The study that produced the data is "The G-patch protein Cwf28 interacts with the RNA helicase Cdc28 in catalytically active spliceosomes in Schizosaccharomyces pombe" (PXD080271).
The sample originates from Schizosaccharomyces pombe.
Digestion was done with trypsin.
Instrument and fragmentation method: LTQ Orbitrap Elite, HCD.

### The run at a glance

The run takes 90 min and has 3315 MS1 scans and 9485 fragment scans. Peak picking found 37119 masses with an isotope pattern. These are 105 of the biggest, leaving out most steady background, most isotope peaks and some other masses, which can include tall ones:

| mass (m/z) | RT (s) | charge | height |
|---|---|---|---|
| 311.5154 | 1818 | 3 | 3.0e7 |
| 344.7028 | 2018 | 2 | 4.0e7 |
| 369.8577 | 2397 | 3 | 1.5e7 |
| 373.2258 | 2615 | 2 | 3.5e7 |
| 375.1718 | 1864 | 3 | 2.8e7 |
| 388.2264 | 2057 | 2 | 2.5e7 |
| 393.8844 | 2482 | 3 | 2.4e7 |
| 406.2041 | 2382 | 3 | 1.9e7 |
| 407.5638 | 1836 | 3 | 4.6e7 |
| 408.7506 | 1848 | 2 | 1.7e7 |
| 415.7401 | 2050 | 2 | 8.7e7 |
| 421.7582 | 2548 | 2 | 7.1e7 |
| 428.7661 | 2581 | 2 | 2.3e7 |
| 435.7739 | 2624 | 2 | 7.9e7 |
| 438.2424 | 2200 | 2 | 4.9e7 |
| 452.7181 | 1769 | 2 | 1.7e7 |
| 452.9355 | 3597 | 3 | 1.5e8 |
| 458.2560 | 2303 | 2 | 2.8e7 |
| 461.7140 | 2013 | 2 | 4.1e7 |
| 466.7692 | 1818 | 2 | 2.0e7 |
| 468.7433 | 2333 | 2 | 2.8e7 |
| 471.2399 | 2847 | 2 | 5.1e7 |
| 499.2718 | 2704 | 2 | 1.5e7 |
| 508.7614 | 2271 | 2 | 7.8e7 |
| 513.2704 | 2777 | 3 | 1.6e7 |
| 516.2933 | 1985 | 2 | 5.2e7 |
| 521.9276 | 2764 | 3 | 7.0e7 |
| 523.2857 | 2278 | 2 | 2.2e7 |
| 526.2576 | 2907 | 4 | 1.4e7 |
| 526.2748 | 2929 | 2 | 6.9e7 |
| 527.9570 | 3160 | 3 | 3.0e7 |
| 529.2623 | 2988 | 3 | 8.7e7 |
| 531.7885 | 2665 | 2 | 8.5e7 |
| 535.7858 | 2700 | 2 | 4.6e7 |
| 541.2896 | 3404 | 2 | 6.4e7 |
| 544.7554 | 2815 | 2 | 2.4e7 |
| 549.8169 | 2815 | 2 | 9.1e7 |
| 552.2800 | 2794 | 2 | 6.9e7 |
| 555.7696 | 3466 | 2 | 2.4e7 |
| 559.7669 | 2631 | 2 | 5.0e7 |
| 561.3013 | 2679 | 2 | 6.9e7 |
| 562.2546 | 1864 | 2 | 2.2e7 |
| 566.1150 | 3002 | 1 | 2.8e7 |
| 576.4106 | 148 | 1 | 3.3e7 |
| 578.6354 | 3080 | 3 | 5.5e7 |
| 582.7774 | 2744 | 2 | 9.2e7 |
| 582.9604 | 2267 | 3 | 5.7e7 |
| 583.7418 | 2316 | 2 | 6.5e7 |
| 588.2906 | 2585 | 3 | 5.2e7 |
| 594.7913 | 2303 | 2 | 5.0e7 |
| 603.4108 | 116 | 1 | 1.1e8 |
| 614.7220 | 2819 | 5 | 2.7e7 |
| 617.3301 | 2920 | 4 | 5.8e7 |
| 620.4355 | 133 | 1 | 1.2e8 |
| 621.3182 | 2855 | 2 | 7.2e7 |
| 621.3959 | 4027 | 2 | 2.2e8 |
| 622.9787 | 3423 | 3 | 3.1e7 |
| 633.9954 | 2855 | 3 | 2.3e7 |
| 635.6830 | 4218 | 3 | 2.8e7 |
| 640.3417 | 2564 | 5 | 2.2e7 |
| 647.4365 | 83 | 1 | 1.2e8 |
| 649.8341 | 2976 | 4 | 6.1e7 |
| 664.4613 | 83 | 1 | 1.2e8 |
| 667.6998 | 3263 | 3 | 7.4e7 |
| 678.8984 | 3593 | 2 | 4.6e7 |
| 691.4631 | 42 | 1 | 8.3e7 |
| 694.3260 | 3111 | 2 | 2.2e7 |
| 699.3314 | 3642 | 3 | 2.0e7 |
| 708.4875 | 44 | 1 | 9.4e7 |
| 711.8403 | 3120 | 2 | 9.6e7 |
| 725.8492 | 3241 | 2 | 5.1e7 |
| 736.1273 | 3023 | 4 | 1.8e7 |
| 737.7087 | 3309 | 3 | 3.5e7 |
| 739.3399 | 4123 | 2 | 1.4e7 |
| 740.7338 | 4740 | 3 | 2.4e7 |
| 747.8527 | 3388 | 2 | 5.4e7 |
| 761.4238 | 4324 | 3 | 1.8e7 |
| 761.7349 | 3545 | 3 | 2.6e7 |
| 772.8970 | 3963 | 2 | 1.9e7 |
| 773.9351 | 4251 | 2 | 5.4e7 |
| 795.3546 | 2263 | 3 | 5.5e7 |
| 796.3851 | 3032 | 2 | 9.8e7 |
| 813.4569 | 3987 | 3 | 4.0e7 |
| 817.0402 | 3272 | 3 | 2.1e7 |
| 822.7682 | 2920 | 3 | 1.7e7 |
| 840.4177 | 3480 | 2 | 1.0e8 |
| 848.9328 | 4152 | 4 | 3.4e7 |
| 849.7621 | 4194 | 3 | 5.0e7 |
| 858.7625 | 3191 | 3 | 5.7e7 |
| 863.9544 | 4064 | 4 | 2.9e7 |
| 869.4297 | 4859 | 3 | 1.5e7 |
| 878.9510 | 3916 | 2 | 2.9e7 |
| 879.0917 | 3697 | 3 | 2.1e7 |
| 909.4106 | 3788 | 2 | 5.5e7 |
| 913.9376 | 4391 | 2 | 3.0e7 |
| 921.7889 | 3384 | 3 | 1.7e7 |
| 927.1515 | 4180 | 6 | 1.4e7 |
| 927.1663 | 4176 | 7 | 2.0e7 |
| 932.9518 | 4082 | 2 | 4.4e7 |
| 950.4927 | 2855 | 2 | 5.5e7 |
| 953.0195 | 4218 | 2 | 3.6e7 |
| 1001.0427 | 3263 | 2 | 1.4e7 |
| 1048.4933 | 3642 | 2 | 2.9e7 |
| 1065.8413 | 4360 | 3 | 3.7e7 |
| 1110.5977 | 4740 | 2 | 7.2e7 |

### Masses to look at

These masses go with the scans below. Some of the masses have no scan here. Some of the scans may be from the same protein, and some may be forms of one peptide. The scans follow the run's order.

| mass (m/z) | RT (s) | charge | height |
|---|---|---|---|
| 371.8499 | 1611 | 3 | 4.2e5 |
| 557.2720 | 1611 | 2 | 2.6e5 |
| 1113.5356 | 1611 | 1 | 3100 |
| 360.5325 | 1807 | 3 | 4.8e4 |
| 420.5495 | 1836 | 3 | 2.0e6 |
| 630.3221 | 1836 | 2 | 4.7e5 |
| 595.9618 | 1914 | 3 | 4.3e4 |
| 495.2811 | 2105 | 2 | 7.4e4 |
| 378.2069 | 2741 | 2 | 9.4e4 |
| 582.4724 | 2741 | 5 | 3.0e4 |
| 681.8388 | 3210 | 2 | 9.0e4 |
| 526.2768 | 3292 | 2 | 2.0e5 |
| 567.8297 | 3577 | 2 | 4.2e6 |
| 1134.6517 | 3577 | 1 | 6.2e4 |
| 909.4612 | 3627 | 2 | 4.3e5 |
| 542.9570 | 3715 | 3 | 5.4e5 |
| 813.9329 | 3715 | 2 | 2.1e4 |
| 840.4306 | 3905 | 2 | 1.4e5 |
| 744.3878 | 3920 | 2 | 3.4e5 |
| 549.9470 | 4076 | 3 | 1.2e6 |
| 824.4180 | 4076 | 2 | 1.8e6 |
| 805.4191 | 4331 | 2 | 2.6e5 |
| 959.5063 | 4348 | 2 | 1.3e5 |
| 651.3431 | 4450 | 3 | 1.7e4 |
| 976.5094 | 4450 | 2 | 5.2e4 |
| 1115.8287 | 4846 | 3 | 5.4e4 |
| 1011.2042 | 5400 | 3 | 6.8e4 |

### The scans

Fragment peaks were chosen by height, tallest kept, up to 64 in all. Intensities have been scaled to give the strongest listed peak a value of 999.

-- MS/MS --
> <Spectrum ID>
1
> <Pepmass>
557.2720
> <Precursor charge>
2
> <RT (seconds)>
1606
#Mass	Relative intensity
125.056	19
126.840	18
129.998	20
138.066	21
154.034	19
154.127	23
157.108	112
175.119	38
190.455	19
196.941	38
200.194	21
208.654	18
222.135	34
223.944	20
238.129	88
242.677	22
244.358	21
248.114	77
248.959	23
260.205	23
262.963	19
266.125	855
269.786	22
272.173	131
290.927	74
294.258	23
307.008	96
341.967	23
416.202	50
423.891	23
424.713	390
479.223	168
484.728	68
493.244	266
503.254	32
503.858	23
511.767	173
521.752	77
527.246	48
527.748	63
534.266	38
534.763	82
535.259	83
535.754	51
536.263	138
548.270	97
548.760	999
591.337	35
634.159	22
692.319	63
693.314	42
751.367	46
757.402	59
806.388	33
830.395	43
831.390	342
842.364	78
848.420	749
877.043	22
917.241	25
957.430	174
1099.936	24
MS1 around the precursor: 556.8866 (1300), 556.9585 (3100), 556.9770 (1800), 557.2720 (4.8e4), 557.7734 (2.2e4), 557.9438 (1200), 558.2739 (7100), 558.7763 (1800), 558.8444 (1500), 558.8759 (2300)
Assigned peaks:
548.76: precursor-NH3 2+
266.13: b(3)
848.42: y(6)
424.71: y(6) 2+
831.39: y(6)-NH3
493.24: y(7) 2+
272.17: y(2)
157.11: y(1)-H2O
548.27: precursor-H2O 2+
238.13: a(3)
248.11: b(3)-H2O
521.75: y(8) 2+
484.73: y(7)-NH3 2+
416.20: y(6)-NH3 2+
751.37: y(5)
175.12: y(1)
591.34: y(4)
Likeliest peptide: AGHPC(+57.02)YRPR
Certainty: almost certain, 99%

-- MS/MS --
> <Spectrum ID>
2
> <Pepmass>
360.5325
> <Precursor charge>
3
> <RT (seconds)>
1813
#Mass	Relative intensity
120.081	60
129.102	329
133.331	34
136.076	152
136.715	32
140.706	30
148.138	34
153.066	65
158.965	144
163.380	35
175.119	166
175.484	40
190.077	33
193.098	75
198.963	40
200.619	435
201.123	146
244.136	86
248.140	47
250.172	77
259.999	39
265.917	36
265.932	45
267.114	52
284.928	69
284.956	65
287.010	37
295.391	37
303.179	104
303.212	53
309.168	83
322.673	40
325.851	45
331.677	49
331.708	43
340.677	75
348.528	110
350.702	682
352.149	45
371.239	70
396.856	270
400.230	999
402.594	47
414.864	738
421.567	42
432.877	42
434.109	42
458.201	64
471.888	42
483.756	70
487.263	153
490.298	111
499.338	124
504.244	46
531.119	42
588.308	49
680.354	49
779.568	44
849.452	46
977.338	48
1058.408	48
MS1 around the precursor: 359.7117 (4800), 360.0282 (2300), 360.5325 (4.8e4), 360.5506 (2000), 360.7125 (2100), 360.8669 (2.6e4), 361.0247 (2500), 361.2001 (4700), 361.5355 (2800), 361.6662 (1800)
Assigned peaks:
400.23: y(3)
200.62: y(3) 2+
175.12: y(1)
487.26: y(4)
136.08: imm(Y)
303.18: y(2)
244.14: y(4) 2+
483.76: y(8) 2+
588.31: y(5)
331.68: b(6)-H2O 2+
680.35: b(6)
352.15: int(YST)
Likeliest peptide: IKYSTSPQR
Certainty: almost certain, 99%

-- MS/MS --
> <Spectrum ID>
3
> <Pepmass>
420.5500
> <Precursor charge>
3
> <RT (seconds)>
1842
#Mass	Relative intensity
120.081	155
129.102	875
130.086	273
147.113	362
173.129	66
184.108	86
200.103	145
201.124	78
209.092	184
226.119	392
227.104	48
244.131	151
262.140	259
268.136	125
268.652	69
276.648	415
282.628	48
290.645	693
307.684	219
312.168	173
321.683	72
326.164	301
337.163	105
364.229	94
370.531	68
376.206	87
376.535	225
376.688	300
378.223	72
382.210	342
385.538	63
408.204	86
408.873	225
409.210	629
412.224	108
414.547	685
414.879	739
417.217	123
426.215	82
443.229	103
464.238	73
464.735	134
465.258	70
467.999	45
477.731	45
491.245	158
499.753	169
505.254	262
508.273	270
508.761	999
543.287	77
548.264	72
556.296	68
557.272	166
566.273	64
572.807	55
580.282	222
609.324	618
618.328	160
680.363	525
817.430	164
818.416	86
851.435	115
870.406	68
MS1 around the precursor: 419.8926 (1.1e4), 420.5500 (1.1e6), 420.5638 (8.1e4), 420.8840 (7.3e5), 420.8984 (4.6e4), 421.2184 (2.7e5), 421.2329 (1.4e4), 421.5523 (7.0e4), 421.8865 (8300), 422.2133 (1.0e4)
Assigned peaks:
508.76: y(9) 2+
129.10: y(1)-H2O
414.88: precursor-NH3 3+
290.65: b(5) 2+
414.55: precursor-H2O 3+
409.21: y(3)
609.32: y(5)
680.36: y(6)
226.12: b(2)-H2O
147.11: y(1)
382.21: y(10) 3+
326.16: b(6) 2+
376.69: b(7) 2+
130.09: y(1)-NH3
508.27: y(4)
262.14: y(2)
580.28: b(5)
499.75: b(9) 2+
557.27: b(10) 2+
817.43: y(7)
491.25: y(4)-NH3
120.08: imm(F)
244.13: b(2)
200.10: int(AQ)
464.74: y(8)-NH3 2+
417.22: b(8)-H2O 2+
851.44: b(8)
337.16: int(AQH)
443.23: b(4)
426.22: b(8) 2+
201.12: int(TV)
464.24: y(8)-H2O 2+
548.26: b(10)-H2O 2+
465.26: int(KAQH)
173.13: int(TV-CO)
572.81: y(10) 2+
227.10: b(2)-NH3
Likeliest peptide: DKAQHATVFDK
Certainty: almost certain, 99%

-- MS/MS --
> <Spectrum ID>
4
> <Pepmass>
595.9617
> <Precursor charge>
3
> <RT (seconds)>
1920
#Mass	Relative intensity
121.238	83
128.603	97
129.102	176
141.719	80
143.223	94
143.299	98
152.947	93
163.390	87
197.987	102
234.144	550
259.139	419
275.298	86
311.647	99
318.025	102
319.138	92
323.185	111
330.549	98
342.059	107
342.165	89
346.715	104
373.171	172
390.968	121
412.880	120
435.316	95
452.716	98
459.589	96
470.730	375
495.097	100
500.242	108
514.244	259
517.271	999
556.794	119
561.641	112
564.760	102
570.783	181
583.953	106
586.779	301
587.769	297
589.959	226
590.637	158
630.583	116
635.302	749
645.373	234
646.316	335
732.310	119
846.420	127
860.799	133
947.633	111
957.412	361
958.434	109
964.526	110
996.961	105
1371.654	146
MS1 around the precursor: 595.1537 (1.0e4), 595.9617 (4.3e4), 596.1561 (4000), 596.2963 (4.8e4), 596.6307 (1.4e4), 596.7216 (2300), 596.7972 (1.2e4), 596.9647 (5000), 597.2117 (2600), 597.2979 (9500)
Assigned peaks:
517.27: y(5)
635.30: b(11) 2+
259.14: y(5) 2+
470.73: b(8) 2+
646.32: y(6)
514.24: b(9) 2+
589.96: precursor-H2O 3+
570.78: b(10) 2+
846.42: y(8)
500.24: y(5)-NH3
Likeliest peptide: KRNPEEADSLEPASSR
Certainty: highly likely, 90%

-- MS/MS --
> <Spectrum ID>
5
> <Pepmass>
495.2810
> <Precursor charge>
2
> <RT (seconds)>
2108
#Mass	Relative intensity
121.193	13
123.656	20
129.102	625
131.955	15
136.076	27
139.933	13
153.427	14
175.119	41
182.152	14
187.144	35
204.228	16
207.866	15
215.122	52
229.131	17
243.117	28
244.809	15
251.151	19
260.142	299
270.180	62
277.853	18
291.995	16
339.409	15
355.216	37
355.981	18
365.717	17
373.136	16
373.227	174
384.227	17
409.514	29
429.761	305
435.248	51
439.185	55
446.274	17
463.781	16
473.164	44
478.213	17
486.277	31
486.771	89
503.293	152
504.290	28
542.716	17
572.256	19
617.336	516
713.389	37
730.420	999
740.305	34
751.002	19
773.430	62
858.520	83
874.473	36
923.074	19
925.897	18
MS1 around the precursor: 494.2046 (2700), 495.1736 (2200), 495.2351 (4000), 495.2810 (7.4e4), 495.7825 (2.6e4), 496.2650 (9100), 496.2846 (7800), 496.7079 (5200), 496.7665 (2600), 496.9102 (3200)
Assigned peaks:
730.42: y(7)
617.34: y(6)
429.76: y(8) 2+
260.14: b(2)
373.23: b(3)
503.29: y(5)
486.77: precursor-NH3 2+
858.52: y(8)
175.12: y(1)
713.39: y(7)-NH3
355.22: b(3)-H2O
486.28: precursor-H2O 2+
243.12: b(2)-NH3
446.27: y(4)
229.13: y(2)-NH3
365.72: y(7) 2+
Likeliest peptide: MKINGSLAR
Certainty: almost certain, 99%

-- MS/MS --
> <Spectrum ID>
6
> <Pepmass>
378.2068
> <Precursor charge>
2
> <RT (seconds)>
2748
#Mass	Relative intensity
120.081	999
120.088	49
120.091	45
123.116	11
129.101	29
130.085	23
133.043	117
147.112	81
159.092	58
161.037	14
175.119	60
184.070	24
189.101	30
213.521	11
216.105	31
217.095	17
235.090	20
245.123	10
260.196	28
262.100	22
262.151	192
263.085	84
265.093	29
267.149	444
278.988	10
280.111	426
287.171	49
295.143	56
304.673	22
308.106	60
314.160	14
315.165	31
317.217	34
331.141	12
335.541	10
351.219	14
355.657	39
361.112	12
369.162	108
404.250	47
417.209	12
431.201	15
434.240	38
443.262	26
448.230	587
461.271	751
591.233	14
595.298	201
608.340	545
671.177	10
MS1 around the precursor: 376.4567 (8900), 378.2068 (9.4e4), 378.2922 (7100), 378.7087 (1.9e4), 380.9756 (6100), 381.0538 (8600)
Assigned peaks:
120.08: imm(F)
461.27: y(5)
608.34: y(6)
267.15: a(2)
147.11: y(1)
295.14: b(2)
404.25: y(4)
317.22: y(3)
315.17: int(GSGL)
129.10: y(1)-H2O
260.20: y(2)
443.26: y(5)-H2O
130.09: y(1)-NH3
304.67: y(6) 2+
Likeliest peptide: FFGSGLK
Certainty: almost certain, 99%

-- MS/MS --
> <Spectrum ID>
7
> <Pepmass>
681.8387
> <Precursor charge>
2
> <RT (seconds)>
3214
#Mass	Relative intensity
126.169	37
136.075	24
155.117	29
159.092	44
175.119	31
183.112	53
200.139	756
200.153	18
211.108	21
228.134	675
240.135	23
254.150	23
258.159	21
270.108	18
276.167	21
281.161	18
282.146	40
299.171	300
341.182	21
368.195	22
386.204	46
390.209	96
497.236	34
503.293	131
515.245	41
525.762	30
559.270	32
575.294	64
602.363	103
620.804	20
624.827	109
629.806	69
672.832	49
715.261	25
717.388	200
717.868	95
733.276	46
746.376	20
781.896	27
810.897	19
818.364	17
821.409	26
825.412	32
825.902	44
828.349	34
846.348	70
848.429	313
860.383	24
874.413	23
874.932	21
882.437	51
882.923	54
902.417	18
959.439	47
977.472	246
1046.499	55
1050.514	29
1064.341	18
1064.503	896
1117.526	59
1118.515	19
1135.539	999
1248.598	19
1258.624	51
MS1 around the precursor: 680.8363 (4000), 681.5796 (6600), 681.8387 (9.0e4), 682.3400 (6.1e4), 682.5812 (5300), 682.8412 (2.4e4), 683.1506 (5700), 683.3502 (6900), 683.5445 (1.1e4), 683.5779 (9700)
Assigned peaks:
1135.54: y(10)
1064.50: y(9)
200.14: a(2)
228.13: b(2)
848.43: y(7)
299.17: b(3)
977.47: y(8)
717.39: y(6)
503.29: y(4)
602.36: y(5)
390.21: y(3)
1117.53: y(10)-H2O
1046.50: y(9)-H2O
672.83: precursor-H2O 2+
386.20: b(4)
515.25: b(5)
282.15: b(3)-NH3
497.24: b(5)-H2O
559.27: y(10)-H2O 2+
175.12: y(1)
860.38: b(8)
368.20: b(4)-H2O
211.11: b(2)-NH3
276.17: y(2)
258.16: y(2)-H2O
1118.52: y(10)-NH3
281.16: b(3)-H2O
Likeliest peptide: NLASEMDVINTR
Certainty: almost certain, 99%

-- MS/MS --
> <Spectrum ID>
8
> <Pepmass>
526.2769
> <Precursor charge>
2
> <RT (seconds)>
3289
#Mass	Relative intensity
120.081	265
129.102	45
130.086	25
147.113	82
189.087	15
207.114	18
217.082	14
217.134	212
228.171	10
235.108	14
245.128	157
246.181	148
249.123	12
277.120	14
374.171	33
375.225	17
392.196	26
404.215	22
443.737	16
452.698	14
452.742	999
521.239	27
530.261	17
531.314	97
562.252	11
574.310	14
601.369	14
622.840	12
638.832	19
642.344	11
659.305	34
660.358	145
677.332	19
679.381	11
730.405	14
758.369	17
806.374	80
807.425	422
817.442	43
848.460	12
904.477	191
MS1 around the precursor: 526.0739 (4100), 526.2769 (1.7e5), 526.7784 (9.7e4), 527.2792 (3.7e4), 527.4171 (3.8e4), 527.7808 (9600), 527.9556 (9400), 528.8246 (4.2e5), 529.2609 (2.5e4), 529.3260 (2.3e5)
Assigned peaks:
452.74: y(8) 2+
807.43: y(7)
120.08: imm(F)
217.13: a(2)
904.48: y(8)
245.13: b(2)
246.18: y(2)
660.36: y(6)
531.31: y(5)
147.11: y(1)
806.37: b(7)
129.10: y(1)-H2O
659.31: int(PFEGVE)
374.17: int(PFE)
521.24: b(4)
392.20: b(3)
130.09: y(1)-NH3
404.22: y(7) 2+
677.33: b(6)
375.23: y(3)
530.26: int(PFEGV)
443.74: y(8)-H2O 2+
277.12: int(FE)
249.12: int(FE-CO)
642.34: y(6)-H2O
228.17: y(2)-H2O
Likeliest peptide: FPFEGVEVK
Certainty: almost certain, 99%

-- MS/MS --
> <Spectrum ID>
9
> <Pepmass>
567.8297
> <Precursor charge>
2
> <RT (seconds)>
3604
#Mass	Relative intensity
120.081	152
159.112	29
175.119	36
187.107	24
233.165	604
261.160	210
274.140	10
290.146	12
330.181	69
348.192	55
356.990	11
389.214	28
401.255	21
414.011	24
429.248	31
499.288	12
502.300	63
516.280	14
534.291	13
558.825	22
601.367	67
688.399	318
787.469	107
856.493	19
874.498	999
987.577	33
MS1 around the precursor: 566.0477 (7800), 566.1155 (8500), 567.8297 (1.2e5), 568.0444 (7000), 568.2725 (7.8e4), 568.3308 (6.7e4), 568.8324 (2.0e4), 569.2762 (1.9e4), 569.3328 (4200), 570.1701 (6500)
Assigned peaks:
874.50: y(8)
233.17: a(2)
688.40: y(6)
261.16: b(2)
120.08: imm(F)
787.47: y(7)
330.18: b(3)-H2O
601.37: y(5)
502.30: y(4)
348.19: b(3)
175.12: y(1)
987.58: y(9)
429.25: b(4)-H2O
159.11: int(SV-CO)
389.21: y(3)
187.11: int(SV)
558.83: precursor-H2O 2+
856.49: y(8)-H2O
516.28: b(5)-H2O
534.29: b(5)
290.15: y(2)
274.14: int(SVS)
Likeliest peptide: FISVSVLVDR
Certainty: almost certain, 99%

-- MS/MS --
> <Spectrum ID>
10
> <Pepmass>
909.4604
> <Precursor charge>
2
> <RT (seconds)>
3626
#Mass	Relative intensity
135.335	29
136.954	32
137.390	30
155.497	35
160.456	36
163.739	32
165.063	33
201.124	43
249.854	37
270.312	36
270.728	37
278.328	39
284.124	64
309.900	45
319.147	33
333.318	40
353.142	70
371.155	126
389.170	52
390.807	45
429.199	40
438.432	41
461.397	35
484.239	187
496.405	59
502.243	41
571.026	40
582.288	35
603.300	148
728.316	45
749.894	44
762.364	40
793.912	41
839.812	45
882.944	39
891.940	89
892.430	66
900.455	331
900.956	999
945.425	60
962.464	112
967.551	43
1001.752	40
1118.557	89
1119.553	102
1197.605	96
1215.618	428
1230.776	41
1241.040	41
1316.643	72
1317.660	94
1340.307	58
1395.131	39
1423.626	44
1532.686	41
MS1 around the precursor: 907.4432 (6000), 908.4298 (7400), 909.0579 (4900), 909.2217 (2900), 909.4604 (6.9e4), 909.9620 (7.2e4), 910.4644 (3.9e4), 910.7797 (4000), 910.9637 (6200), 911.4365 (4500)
Assigned peaks:
900.96: precursor-NH3 2+
1215.62: y(12)
900.46: precursor-H2O 2+
484.24: b(5)-H2O
603.30: b(6)
371.16: b(4)-H2O
962.46: y(9)
1119.55: y(11) isotope
1197.61: y(12)-H2O
1118.56: y(11)
1316.64: y(13)
284.12: b(3)-H2O
389.17: b(4)
749.89: y(15)-H2O 2+
201.12: int(SL)
793.91: y(16)-NH3 2+
502.24: b(5)
762.36: y(7)
Likeliest peptide: (+42.01)-ATSSLTPGVSLDENGSIK
Certainty: highly likely, 90%

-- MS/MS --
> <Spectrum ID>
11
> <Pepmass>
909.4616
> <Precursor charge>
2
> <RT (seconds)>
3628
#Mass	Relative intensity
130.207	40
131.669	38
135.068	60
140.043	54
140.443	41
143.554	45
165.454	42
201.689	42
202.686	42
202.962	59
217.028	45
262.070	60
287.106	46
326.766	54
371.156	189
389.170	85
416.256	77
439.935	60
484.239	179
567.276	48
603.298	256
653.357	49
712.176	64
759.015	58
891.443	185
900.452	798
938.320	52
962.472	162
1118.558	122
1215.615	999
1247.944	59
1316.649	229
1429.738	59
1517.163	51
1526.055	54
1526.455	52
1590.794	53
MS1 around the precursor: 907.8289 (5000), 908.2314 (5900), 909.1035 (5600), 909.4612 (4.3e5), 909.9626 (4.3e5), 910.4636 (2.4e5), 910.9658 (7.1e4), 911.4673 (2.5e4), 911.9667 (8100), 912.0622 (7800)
The same precursor as scan 10 and at about the same time. Recurring here: that scan's b(4), b(6), y(9), y(11), y(12) and y(13).
Assigned peaks:
1215.62: y(12)
900.45: precursor-H2O 2+
603.30: b(6)
1316.65: y(13)
371.16: b(4)-H2O
484.24: b(5)-H2O
962.47: y(9)
1118.56: y(11)
389.17: b(4)
1429.74: y(14)
Likeliest peptide: (+42.01)-ATSSLTPGVSLDENGSIK
Certainty: highly likely, 90%

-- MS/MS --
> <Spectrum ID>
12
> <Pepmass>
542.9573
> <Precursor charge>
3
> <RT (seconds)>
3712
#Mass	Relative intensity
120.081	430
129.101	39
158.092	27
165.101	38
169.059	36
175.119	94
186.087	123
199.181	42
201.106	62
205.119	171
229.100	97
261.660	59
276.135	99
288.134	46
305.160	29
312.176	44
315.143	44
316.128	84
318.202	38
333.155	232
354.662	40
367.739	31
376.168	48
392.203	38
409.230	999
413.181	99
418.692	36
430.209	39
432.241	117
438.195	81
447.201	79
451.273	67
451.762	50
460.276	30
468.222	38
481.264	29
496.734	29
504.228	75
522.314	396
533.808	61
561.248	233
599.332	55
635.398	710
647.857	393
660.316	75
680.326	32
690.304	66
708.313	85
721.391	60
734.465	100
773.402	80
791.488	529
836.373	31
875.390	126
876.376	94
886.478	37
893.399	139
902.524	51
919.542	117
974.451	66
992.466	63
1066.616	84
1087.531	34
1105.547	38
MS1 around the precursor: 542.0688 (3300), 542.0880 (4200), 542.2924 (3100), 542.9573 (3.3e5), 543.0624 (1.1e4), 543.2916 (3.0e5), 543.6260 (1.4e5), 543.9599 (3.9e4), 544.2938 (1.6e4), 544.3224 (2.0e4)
Assigned peaks:
409.23: y(3)
635.40: y(5)
791.49: y(7)
120.08: imm(F)
522.31: y(4)
647.86: y(11) 2+
561.25: b(5)
333.16: b(3)
205.12: y(3) 2+
893.40: b(8)
875.39: b(8)-H2O
186.09: b(2)
919.54: y(8)
432.24: y(11) 3+
734.47: y(6)
413.18: b(4)-NH3
276.14: int(FQ)
229.10: int(PM)
175.12: y(1)
876.38: b(8)-NH3
708.31: b(6)
1066.62: y(9)
316.13: b(3)-NH3
660.32: int(PMFQGV)
504.23: int(PMFQ)
690.30: b(6)-H2O
974.45: b(9)-H2O
992.47: b(9)
201.11: int(PM-CO)
533.81: y(9) 2+
721.39: y(12) 2+
261.66: y(4) 2+
599.33: y(10) 2+
902.52: y(8)-NH3
451.76: y(8)-NH3 2+
376.17: int(FPM)
312.18: y(2)
315.14: b(3)-H2O
430.21: b(4)
1105.55: b(10)
318.20: y(5) 2+
392.20: y(3)-NH3
169.06: b(2)-NH3
1087.53: b(10)-H2O
836.37: b(7)
367.74: y(6) 2+
460.28: y(8) 2+
481.26: y(12) 3+
305.16: a(3)
158.09: a(2)
Likeliest peptide: QGFPMFQGVLLPHR
Certainty: almost certain, 99%

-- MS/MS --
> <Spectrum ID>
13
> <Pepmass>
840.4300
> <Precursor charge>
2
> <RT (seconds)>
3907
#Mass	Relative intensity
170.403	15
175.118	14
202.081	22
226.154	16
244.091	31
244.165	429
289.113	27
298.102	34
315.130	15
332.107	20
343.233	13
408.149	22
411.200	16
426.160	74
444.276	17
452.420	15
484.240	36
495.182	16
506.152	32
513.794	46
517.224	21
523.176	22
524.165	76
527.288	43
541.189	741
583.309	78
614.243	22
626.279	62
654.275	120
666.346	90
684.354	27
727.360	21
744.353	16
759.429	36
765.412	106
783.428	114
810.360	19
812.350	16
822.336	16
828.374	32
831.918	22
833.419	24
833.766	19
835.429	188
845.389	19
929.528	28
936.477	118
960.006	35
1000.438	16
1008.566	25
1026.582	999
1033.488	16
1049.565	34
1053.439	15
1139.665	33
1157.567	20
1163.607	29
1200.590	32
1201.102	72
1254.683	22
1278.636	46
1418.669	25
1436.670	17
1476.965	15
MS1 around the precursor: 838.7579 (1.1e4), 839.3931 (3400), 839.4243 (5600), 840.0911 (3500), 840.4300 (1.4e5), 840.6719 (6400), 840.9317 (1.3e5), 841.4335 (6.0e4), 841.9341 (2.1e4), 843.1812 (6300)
Assigned peaks:
1026.58: y(10)
541.19: b(5)
244.17: y(2)
654.28: b(6)
583.31: int(PGLTDV)
524.17: b(5)-NH3
426.16: b(4)
626.28: a(6)
513.79: y(10) 2+
484.24: int(PGLTD)
759.43: y(7)
298.10: b(3)
1139.67: y(11)
244.09: int(QD)
929.53: y(9)
1418.67: b(14)-H2O
1008.57: y(10)-H2O
831.92: precursor-NH3 2+
408.15: b(4)-H2O
523.18: b(5)-H2O
1254.68: y(12)
444.28: y(4)
226.15: y(2)-H2O
315.13: int(GEQ)
343.23: y(3)
Likeliest peptide: (-17.03)-QGEQDIPGLTDVTVPK
Certainty: almost certain, 99%

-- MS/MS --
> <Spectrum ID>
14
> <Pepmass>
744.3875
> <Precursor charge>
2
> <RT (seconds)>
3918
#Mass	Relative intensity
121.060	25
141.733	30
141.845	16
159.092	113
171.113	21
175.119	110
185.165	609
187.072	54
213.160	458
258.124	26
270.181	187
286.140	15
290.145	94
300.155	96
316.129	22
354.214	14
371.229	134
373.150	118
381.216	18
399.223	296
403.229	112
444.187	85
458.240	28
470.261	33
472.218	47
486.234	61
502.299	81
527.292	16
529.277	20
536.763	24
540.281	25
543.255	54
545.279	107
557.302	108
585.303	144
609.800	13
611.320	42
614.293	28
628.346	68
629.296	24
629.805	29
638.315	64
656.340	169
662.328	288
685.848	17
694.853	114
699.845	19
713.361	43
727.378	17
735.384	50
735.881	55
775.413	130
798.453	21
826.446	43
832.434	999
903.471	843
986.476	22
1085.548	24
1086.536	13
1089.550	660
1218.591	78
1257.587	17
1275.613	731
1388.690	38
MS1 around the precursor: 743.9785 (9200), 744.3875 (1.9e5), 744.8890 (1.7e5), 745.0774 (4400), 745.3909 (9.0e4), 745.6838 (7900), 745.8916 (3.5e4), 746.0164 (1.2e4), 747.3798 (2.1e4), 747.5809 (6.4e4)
Assigned peaks:
832.43: y(7)
903.47: y(8)
1275.61: y(11)
1089.55: y(9)
185.17: a(2)
213.16: b(2)
399.22: b(4)
662.33: y(5)
270.18: b(3)
656.34: b(6)
585.30: b(5)
371.23: a(4)
775.41: y(6)
373.15: int(GEW)
694.85: y(12) 2+
159.09: imm(W)
403.23: y(3)
175.12: y(1)
545.28: y(9) 2+
300.16: int(LGE)
290.15: y(2)
444.19: int(GEWA)
502.30: y(4)
1218.59: y(10)
628.35: a(6)
638.32: y(11) 2+
486.23: int(LGEW)
735.88: precursor-H2O 2+ isotope
187.07: int(GE)
735.38: precursor-H2O 2+
713.36: b(7)
826.45: b(8)
1388.69: y(12)
258.12: int(WA)
536.76: y(9)-NH3 2+
1085.55: b(10)
316.13: int(EW)
986.48: b(9)
171.11: int(LG)
798.45: a(8)
381.22: b(4)-H2O
685.85: y(12)-H2O 2+
609.80: y(10) 2+
Likeliest peptide: VLGEWAGLC(+57.02)VLDR
Certainty: almost certain, 99%

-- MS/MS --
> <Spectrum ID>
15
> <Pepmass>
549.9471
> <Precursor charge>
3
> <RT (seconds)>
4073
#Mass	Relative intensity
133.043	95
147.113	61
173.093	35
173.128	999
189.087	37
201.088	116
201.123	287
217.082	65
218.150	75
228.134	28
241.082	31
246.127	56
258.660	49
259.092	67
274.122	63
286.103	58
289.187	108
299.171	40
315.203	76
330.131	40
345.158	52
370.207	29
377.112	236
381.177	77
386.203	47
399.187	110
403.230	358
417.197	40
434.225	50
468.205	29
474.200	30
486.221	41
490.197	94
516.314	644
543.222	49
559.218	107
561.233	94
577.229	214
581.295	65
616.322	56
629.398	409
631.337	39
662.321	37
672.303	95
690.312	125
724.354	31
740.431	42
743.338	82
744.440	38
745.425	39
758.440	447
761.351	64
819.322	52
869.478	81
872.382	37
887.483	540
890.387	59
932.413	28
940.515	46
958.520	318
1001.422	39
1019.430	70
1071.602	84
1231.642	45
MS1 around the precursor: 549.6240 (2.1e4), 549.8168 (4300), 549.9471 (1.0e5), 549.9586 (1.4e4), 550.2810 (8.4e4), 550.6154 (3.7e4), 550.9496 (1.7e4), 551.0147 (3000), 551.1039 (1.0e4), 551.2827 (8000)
Assigned peaks:
173.13: a(2)
516.31: y(5)
887.48: y(8)
758.44: y(7)
629.40: y(6)
403.23: y(4)
958.52: y(9)
201.12: b(2)
377.11: int(SEC(+57.02))
577.23: b(5)
690.31: b(6)
201.09: int(AE)
399.19: b(4)-H2O
289.19: y(3)
559.22: b(5)-H2O
672.30: b(6)-H2O
133.04: imm(C(cam))
490.20: int(ISEC(+57.02))
1071.60: y(10)
743.34: b(7)-H2O
869.48: y(8)-H2O
315.20: y(6) 2+
218.15: y(2)
1019.43: b(9)
259.09: int(EE)
217.08: int(SE)
761.35: b(7)
274.12: int(C(+57.02)L)
147.11: y(1)
890.39: b(8)
616.32: y(11) 2+
246.13: int(C(+57.02)L-CO)
345.16: int(C(+57.02)LA)
258.66: y(5) 2+
386.20: y(4)-NH3
940.52: y(9)-H2O
1231.64: y(11)
740.43: y(7)-H2O
330.13: int(AEE)
299.17: int(INA)
417.20: b(4)
1001.42: b(9)-H2O
872.38: b(8)-H2O
662.32: a(6)
189.09: int(SE-CO)
173.09: int(AE-CO)
241.08: int(EE-H2O)
724.35: y(13) 2+
474.20: int(EC(+57.02)LA)
370.21: int(INAA)
228.13: int(IN)
Likeliest peptide: SISEC(+57.02)LAEEIINAAK
Certainty: almost certain, 99%

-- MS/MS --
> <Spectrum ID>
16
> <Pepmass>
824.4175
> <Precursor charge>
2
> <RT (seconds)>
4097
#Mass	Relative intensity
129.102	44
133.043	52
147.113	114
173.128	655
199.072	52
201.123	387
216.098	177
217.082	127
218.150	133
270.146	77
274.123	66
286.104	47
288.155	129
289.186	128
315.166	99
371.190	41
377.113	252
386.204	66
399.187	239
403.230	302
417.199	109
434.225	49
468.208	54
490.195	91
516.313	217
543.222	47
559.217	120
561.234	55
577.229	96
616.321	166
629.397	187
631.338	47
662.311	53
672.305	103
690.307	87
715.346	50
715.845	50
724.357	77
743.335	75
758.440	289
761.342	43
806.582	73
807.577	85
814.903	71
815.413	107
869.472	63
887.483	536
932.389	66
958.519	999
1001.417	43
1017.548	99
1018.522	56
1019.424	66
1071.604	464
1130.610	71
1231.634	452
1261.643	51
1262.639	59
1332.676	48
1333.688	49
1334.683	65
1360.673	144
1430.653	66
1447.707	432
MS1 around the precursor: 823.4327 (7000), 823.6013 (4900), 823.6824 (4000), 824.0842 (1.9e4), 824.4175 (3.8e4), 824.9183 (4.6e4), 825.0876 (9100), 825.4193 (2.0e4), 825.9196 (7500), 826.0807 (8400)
Same neutral mass as scan 15, in a different charge state and at about the same time. The peaks in common include scan 15's y(6), y(7), y(8), y(9), y(10), y(11), y(11) 2+ and y(13) 2+.
Assigned peaks:
958.52: y(9)
173.13: a(2)
887.48: y(8)
1071.60: y(10)
1231.63: y(11)
1447.71: y(13)
201.12: b(2)
403.23: y(4)
758.44: y(7)
377.11: int(SEC(+57.02))
399.19: b(4)-H2O
516.31: y(5)
629.40: y(6)
616.32: y(11) 2+
1360.67: y(12)
218.15: y(2)
288.16: b(3)
289.19: y(3)
217.08: int(SE)
559.22: b(5)-H2O
147.11: y(1)
417.20: b(4)
815.41: precursor-H2O 2+
672.31: b(6)-H2O
577.23: b(5)
490.20: int(ISEC(+57.02))
690.31: b(6)
724.36: y(13) 2+
270.15: b(3)-H2O
743.34: b(7)-H2O
386.20: y(4)-NH3
274.12: int(C(+57.02)L)
869.47: y(8)-H2O
133.04: imm(C(cam))
199.07: int(SE-H2O)
715.85: y(13)-NH3 2+
715.35: y(13)-H2O 2+
129.10: y(1)-H2O
761.34: b(7)
1001.42: b(9)-H2O
Likeliest peptide: SISEC(+57.02)LAEEIINAAK
Certainty: almost certain, 99%

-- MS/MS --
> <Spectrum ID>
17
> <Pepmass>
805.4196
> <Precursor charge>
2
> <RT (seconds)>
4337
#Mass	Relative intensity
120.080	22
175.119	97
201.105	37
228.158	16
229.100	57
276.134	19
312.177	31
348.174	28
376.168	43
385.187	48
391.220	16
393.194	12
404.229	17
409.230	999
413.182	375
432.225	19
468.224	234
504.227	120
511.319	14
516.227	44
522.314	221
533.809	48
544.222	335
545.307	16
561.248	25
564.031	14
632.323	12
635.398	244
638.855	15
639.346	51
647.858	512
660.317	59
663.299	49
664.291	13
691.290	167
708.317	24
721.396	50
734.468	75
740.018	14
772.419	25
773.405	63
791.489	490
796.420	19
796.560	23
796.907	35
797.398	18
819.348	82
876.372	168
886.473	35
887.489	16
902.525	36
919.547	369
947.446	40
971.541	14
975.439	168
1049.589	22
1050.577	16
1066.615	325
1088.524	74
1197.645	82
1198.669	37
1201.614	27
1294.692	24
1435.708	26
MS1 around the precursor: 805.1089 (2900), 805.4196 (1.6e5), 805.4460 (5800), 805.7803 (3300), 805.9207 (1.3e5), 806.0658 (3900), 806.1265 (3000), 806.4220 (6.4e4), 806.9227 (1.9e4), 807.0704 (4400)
Against scan 12, the neutral mass is about 17.03 Da lighter. Shared peaks include that scan's y(5), y(6), y(7), y(8), y(9), y(9) 2+, y(11) 2+ and y(12) 2+. Shifted by that mass: that scan's b(4) to 413.18, b(5) to 544.22, b(6) to 691.29, b(7) to 819.35, b(8) to 876.37.
Assigned peaks:
409.23: y(3)
647.86: y(11) 2+
791.49: y(7)
413.18: b(4)
919.55: y(8)
544.22: b(5)
1066.62: y(9)
635.40: y(5)
522.31: y(4)
876.37: b(8)
975.44: b(9)
691.29: b(6)
504.23: int(PMFQ)
175.12: y(1)
819.35: b(7)
1197.65: y(10)
734.47: y(6)
1088.52: b(10)
660.32: int(PMFQGV)
229.10: int(PM)
639.35: y(11)-NH3 2+
721.40: y(12) 2+
663.30: a(6)
533.81: y(9) 2+
385.19: a(4)
516.23: a(5)
376.17: int(FPM)
947.45: a(9)
201.11: int(PM-CO)
902.53: y(8)-NH3
796.91: precursor-NH3 2+
312.18: y(2)
1201.61: b(11)
1435.71: b(13)
561.25: int(PMFQG)
1049.59: y(9)-NH3
120.08: imm(F)
432.23: int(FQGV)
796.42: precursor-H2O 2+
276.13: int(FQ)
391.22: y(3)-H2O
Likeliest peptide: (-17.03)-QGFPMFQGVLLPHR
Certainty: almost certain, 99%

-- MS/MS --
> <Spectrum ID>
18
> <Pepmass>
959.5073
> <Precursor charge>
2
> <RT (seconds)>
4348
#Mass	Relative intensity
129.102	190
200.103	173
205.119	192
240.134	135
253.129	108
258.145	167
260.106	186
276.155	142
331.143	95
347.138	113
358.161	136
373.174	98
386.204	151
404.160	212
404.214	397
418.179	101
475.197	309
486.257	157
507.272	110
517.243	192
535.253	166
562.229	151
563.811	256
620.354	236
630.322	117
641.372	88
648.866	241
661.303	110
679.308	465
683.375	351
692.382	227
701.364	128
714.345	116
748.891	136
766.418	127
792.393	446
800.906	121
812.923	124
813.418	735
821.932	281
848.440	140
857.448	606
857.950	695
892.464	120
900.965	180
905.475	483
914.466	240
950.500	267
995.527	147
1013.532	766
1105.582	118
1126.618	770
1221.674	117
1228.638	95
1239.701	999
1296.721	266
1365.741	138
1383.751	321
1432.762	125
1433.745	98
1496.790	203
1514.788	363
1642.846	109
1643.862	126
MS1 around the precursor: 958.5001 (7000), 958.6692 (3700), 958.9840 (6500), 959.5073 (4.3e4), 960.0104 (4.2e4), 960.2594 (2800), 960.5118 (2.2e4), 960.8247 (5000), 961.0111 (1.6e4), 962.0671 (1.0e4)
Assigned peaks:
1239.70: b(11)
1126.62: b(10)
1013.53: b(9)
813.42: b(7)
857.95: b(16) 2+ isotope
857.45: b(16) 2+
905.48: y(9)
679.31: y(7)
792.39: y(8)
404.21: y(4)
1514.79: b(14)
683.38: b(13)-H2O 2+
1383.75: b(13)
821.93: b(15) 2+
950.50: precursor-H2O 2+
1296.72: b(12)
563.81: b(10) 2+
648.87: b(12) 2+
914.47: b(8)
620.35: b(11) 2+
692.38: b(13) 2+
404.16: int(GSMQ)
1496.79: b(14)-H2O
205.12: y(2)
517.24: y(5)-H2O
260.11: int(MQ)
900.97: b(17) 2+
200.10: int(QA)
258.15: y(3)-H2O
535.25: y(5)
486.26: b(4)
386.20: y(4)-H2O
995.53: b(9)-H2O
276.16: y(3)
848.44: b(16)-H2O 2+
1365.74: b(13)-H2O
748.89: b(14)-H2O 2+
358.16: b(3)
1643.86: b(15) isotope
1432.76: y(14)
812.92: b(15)-H2O 2+
1105.58: y(11)
714.35: b(6)
347.14: int(SMQ)
661.30: y(7)-H2O
507.27: b(9) 2+
1642.85: b(15)
373.17: int(DEK)
331.14: int(MQA)
641.37: int(PMVTVL)
Likeliest peptide: IDEKPMVTVLLGSMQASV
Certainty: almost certain, 99%

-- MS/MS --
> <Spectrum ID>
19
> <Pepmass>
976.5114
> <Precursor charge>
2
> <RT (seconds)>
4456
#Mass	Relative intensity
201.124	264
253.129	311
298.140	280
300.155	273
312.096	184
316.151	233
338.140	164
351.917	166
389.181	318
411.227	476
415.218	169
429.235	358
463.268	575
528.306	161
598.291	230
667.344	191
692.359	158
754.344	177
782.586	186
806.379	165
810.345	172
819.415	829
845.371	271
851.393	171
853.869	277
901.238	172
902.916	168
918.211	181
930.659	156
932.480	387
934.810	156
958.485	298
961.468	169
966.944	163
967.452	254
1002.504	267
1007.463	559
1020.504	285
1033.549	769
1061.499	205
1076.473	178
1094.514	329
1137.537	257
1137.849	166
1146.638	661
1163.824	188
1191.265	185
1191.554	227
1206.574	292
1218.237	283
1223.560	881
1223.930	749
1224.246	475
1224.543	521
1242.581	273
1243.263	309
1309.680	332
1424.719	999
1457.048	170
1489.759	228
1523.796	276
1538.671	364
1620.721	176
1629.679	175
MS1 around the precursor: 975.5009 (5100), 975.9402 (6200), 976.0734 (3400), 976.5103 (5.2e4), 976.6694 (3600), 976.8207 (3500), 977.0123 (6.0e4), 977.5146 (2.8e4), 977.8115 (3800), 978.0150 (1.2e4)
Assigned peaks:
1424.72: y(13)
819.42: y(8)
1033.55: y(10)
1146.64: y(11)
463.27: y(4)
411.23: b(4)-H2O
429.24: b(4)
1309.68: y(12)
253.13: y(2)
298.14: b(3)-H2O
1523.80: y(14)
1002.50: b(9)-H2O
201.12: a(2)
316.15: b(3)
1489.76: b(14)
415.22: int(SLVD)
528.31: b(5)
Likeliest peptide: DISLVDYITIGNGQPLPH
Certainty: almost certain, 99%

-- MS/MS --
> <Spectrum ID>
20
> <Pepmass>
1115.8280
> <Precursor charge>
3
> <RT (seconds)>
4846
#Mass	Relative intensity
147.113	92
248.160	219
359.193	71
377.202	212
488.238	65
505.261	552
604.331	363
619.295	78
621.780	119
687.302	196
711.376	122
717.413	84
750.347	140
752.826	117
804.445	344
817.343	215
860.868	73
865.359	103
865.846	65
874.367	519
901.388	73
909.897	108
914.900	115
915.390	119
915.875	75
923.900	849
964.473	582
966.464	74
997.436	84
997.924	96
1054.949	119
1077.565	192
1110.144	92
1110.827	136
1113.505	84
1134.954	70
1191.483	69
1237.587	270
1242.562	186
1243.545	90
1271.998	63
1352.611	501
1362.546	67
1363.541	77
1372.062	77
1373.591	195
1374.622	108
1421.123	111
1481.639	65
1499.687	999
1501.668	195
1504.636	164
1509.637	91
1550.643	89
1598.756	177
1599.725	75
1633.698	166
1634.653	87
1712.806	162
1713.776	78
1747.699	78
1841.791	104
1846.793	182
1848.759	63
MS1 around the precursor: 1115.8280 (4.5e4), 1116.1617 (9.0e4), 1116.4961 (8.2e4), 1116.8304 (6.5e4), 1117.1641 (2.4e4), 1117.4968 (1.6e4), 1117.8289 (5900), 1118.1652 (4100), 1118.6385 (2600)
Assigned peaks:
1499.69: y(12)
923.90: b(16) 2+
964.47: y(8)
505.26: y(4)
874.37: b(15) 2+
1352.61: y(11)
604.33: y(5)
804.45: y(7)
1237.59: y(10)
248.16: y(2)
817.34: b(14) 2+
377.20: y(3)
687.30: b(12) 2+
1373.59: b(12)
1077.57: y(9)
1242.56: b(11)
1846.79: b(16)
1598.76: y(13)
1633.70: b(14)
1504.64: b(13)
1712.81: y(14)
750.35: y(12) 2+
711.38: b(6)
621.78: b(11) 2+
915.39: b(16)-NH3 2+
1054.95: b(18) 2+
752.83: b(13) 2+
914.90: b(16)-H2O 2+
1421.12: b(24) 2+
865.36: b(15)-H2O 2+
1110.14: precursor-NH3 3+
147.11: y(1)
717.41: y(6)
997.44: b(17) 2+
1113.51: b(10)
619.30: y(10) 2+
966.46: b(9)-H2O
359.19: y(3)-H2O
1134.95: b(19) 2+
488.24: y(4)-NH3
865.85: b(15)-NH3 2+
Likeliest peptide: LRDPTQGSEEEMMENVFDC(+57.02)LC(+57.02)SLVQETK
Certainty: almost certain, 99%

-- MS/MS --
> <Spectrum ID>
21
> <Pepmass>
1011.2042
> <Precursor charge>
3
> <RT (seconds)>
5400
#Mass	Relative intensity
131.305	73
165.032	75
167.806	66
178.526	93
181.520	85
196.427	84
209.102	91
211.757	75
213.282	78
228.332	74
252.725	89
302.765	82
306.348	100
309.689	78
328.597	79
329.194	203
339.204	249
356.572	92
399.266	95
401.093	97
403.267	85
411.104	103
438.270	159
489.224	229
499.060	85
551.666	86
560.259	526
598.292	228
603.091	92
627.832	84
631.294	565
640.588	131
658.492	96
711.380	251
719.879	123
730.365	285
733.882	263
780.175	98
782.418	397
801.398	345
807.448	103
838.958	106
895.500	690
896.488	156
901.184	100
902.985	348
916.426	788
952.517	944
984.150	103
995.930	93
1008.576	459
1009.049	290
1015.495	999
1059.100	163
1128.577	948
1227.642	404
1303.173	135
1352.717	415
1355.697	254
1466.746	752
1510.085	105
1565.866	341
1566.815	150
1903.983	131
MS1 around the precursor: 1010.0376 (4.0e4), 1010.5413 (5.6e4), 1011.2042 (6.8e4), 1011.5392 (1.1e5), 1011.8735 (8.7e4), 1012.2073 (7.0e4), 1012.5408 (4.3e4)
Assigned peaks:
1015.50: y(10)
1128.58: y(11)
952.52: b(17) 2+
916.43: y(9)
1466.75: b(13)
895.50: b(8)
631.29: y(6)
560.26: y(5)
1008.58: b(9)
1352.72: b(12)
1227.64: y(12)
782.42: b(7)
902.99: b(16) 2+
801.40: y(8)
1565.87: y(15)
1009.05: b(18) 2+
730.37: y(7)
733.88: b(13) 2+
1355.70: y(13)
711.38: b(6)
339.20: int(PLQ)
489.22: y(4)
598.29: b(5)
329.19: y(3)
438.27: int(PLQV)
838.96: b(15) 2+
209.10: b(2)
Likeliest peptide: HAFEIIALLTDQNPLQVLVDAVAAC(+57.02)GPR
Certainty: almost certain, 99%

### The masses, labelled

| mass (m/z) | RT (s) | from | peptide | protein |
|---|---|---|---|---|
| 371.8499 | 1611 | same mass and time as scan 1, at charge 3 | AGHPC(+57.02)YRPR | rps602 (or a close relative) |
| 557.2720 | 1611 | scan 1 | AGHPC(+57.02)YRPR | rps602 (or a close relative) |
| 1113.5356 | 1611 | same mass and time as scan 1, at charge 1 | AGHPC(+57.02)YRPR | rps602 (or a close relative) |
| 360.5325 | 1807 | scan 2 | IKYSTSPQR | ctnnbl1 |
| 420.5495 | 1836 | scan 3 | DKAQHATVFDK | rps2502 (or a close relative) |
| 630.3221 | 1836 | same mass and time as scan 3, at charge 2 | DKAQHATVFDK | rps2502 (or a close relative) |
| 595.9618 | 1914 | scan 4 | KRNPEEADSLEPASSR | ctnnbl1 |
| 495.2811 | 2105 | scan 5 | MKINGSLAR | rps2502 (or a close relative) |
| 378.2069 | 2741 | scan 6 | FFGSGLK | ctnnbl1 |
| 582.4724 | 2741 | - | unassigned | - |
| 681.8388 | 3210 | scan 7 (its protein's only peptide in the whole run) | NLASEMDVINTR | hob1 (rests on one peptide) |
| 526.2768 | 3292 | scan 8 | FPFEGVEVK | rps5 (or a close relative) |
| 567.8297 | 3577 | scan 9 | FISVSVLVDR | rps2502 (or a close relative) |
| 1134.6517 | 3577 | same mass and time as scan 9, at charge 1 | FISVSVLVDR | rps2502 (or a close relative) |
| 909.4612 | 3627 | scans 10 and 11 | (+42.01)-ATSSLTPGVSLDENGSIK | rps5 |
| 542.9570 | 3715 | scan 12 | QGFPMFQGVLLPHR | rps602 (or a close relative) |
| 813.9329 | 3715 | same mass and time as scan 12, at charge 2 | QGFPMFQGVLLPHR | rps602 (or a close relative) |
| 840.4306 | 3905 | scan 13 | (-17.03)-QGEQDIPGLTDVTVPK | rps602 (or a close relative) |
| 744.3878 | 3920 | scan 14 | VLGEWAGLC(+57.02)VLDR | rps1201 |
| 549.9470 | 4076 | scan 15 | SISEC(+57.02)LAEEIINAAK | rps5 (or a close relative) |
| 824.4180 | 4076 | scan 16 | SISEC(+57.02)LAEEIINAAK | rps5 (or a close relative) |
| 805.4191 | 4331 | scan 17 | (-17.03)-QGFPMFQGVLLPHR | rps602 (or a close relative) |
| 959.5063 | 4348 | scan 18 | IDEKPMVTVLLGSMQASV | ctnnbl1 |
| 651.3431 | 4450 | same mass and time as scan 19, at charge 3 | DISLVDYITIGNGQPLPH | rps5 (or a close relative) |
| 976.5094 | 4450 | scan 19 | DISLVDYITIGNGQPLPH | rps5 (or a close relative) |
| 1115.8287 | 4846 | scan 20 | LRDPTQGSEEEMMENVFDC(+57.02)LC(+57.02)SLVQETK | ctnnbl1 |
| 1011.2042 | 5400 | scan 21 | HAFEIIALLTDQNPLQVLVDAVAAC(+57.02)GPR | rps5 (or a close relative) |

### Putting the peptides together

- Scans 1, 12, 13 and 17: 3 peptides of Small ribosomal subunit protein eS6B (rps602, Q9C0Z7). These scans cover residues 59-72, 79-87 and 116-131 of its 239 residues. Each could also come from a close relative.
- Scans 2, 4, 6, 18 and 20: 5 peptides of Beta-catenin-like protein 1 homolog (ctnnbl1, Q9UUK1). These scans cover residues 16-31, 53-59, 105-113, 301-328 and 547-564 of its 564 residues.
- Scans 3, 5 and 9: 3 peptides of Small ribosomal subunit protein eS25A (rps2502, P79009). These scans cover residues 14-24 and 39-57 of its 89 residues. Each could also come from a close relative.
- Scans 8, 10, 11, 15, 16, 19 and 21: 5 peptides of Small ribosomal subunit protein uS7A (rps5, O14277). These scans cover residues 2-19, 24-50, 94-121 and 167-181 of its 203 residues. 4 of the peptides could also come from a close relative.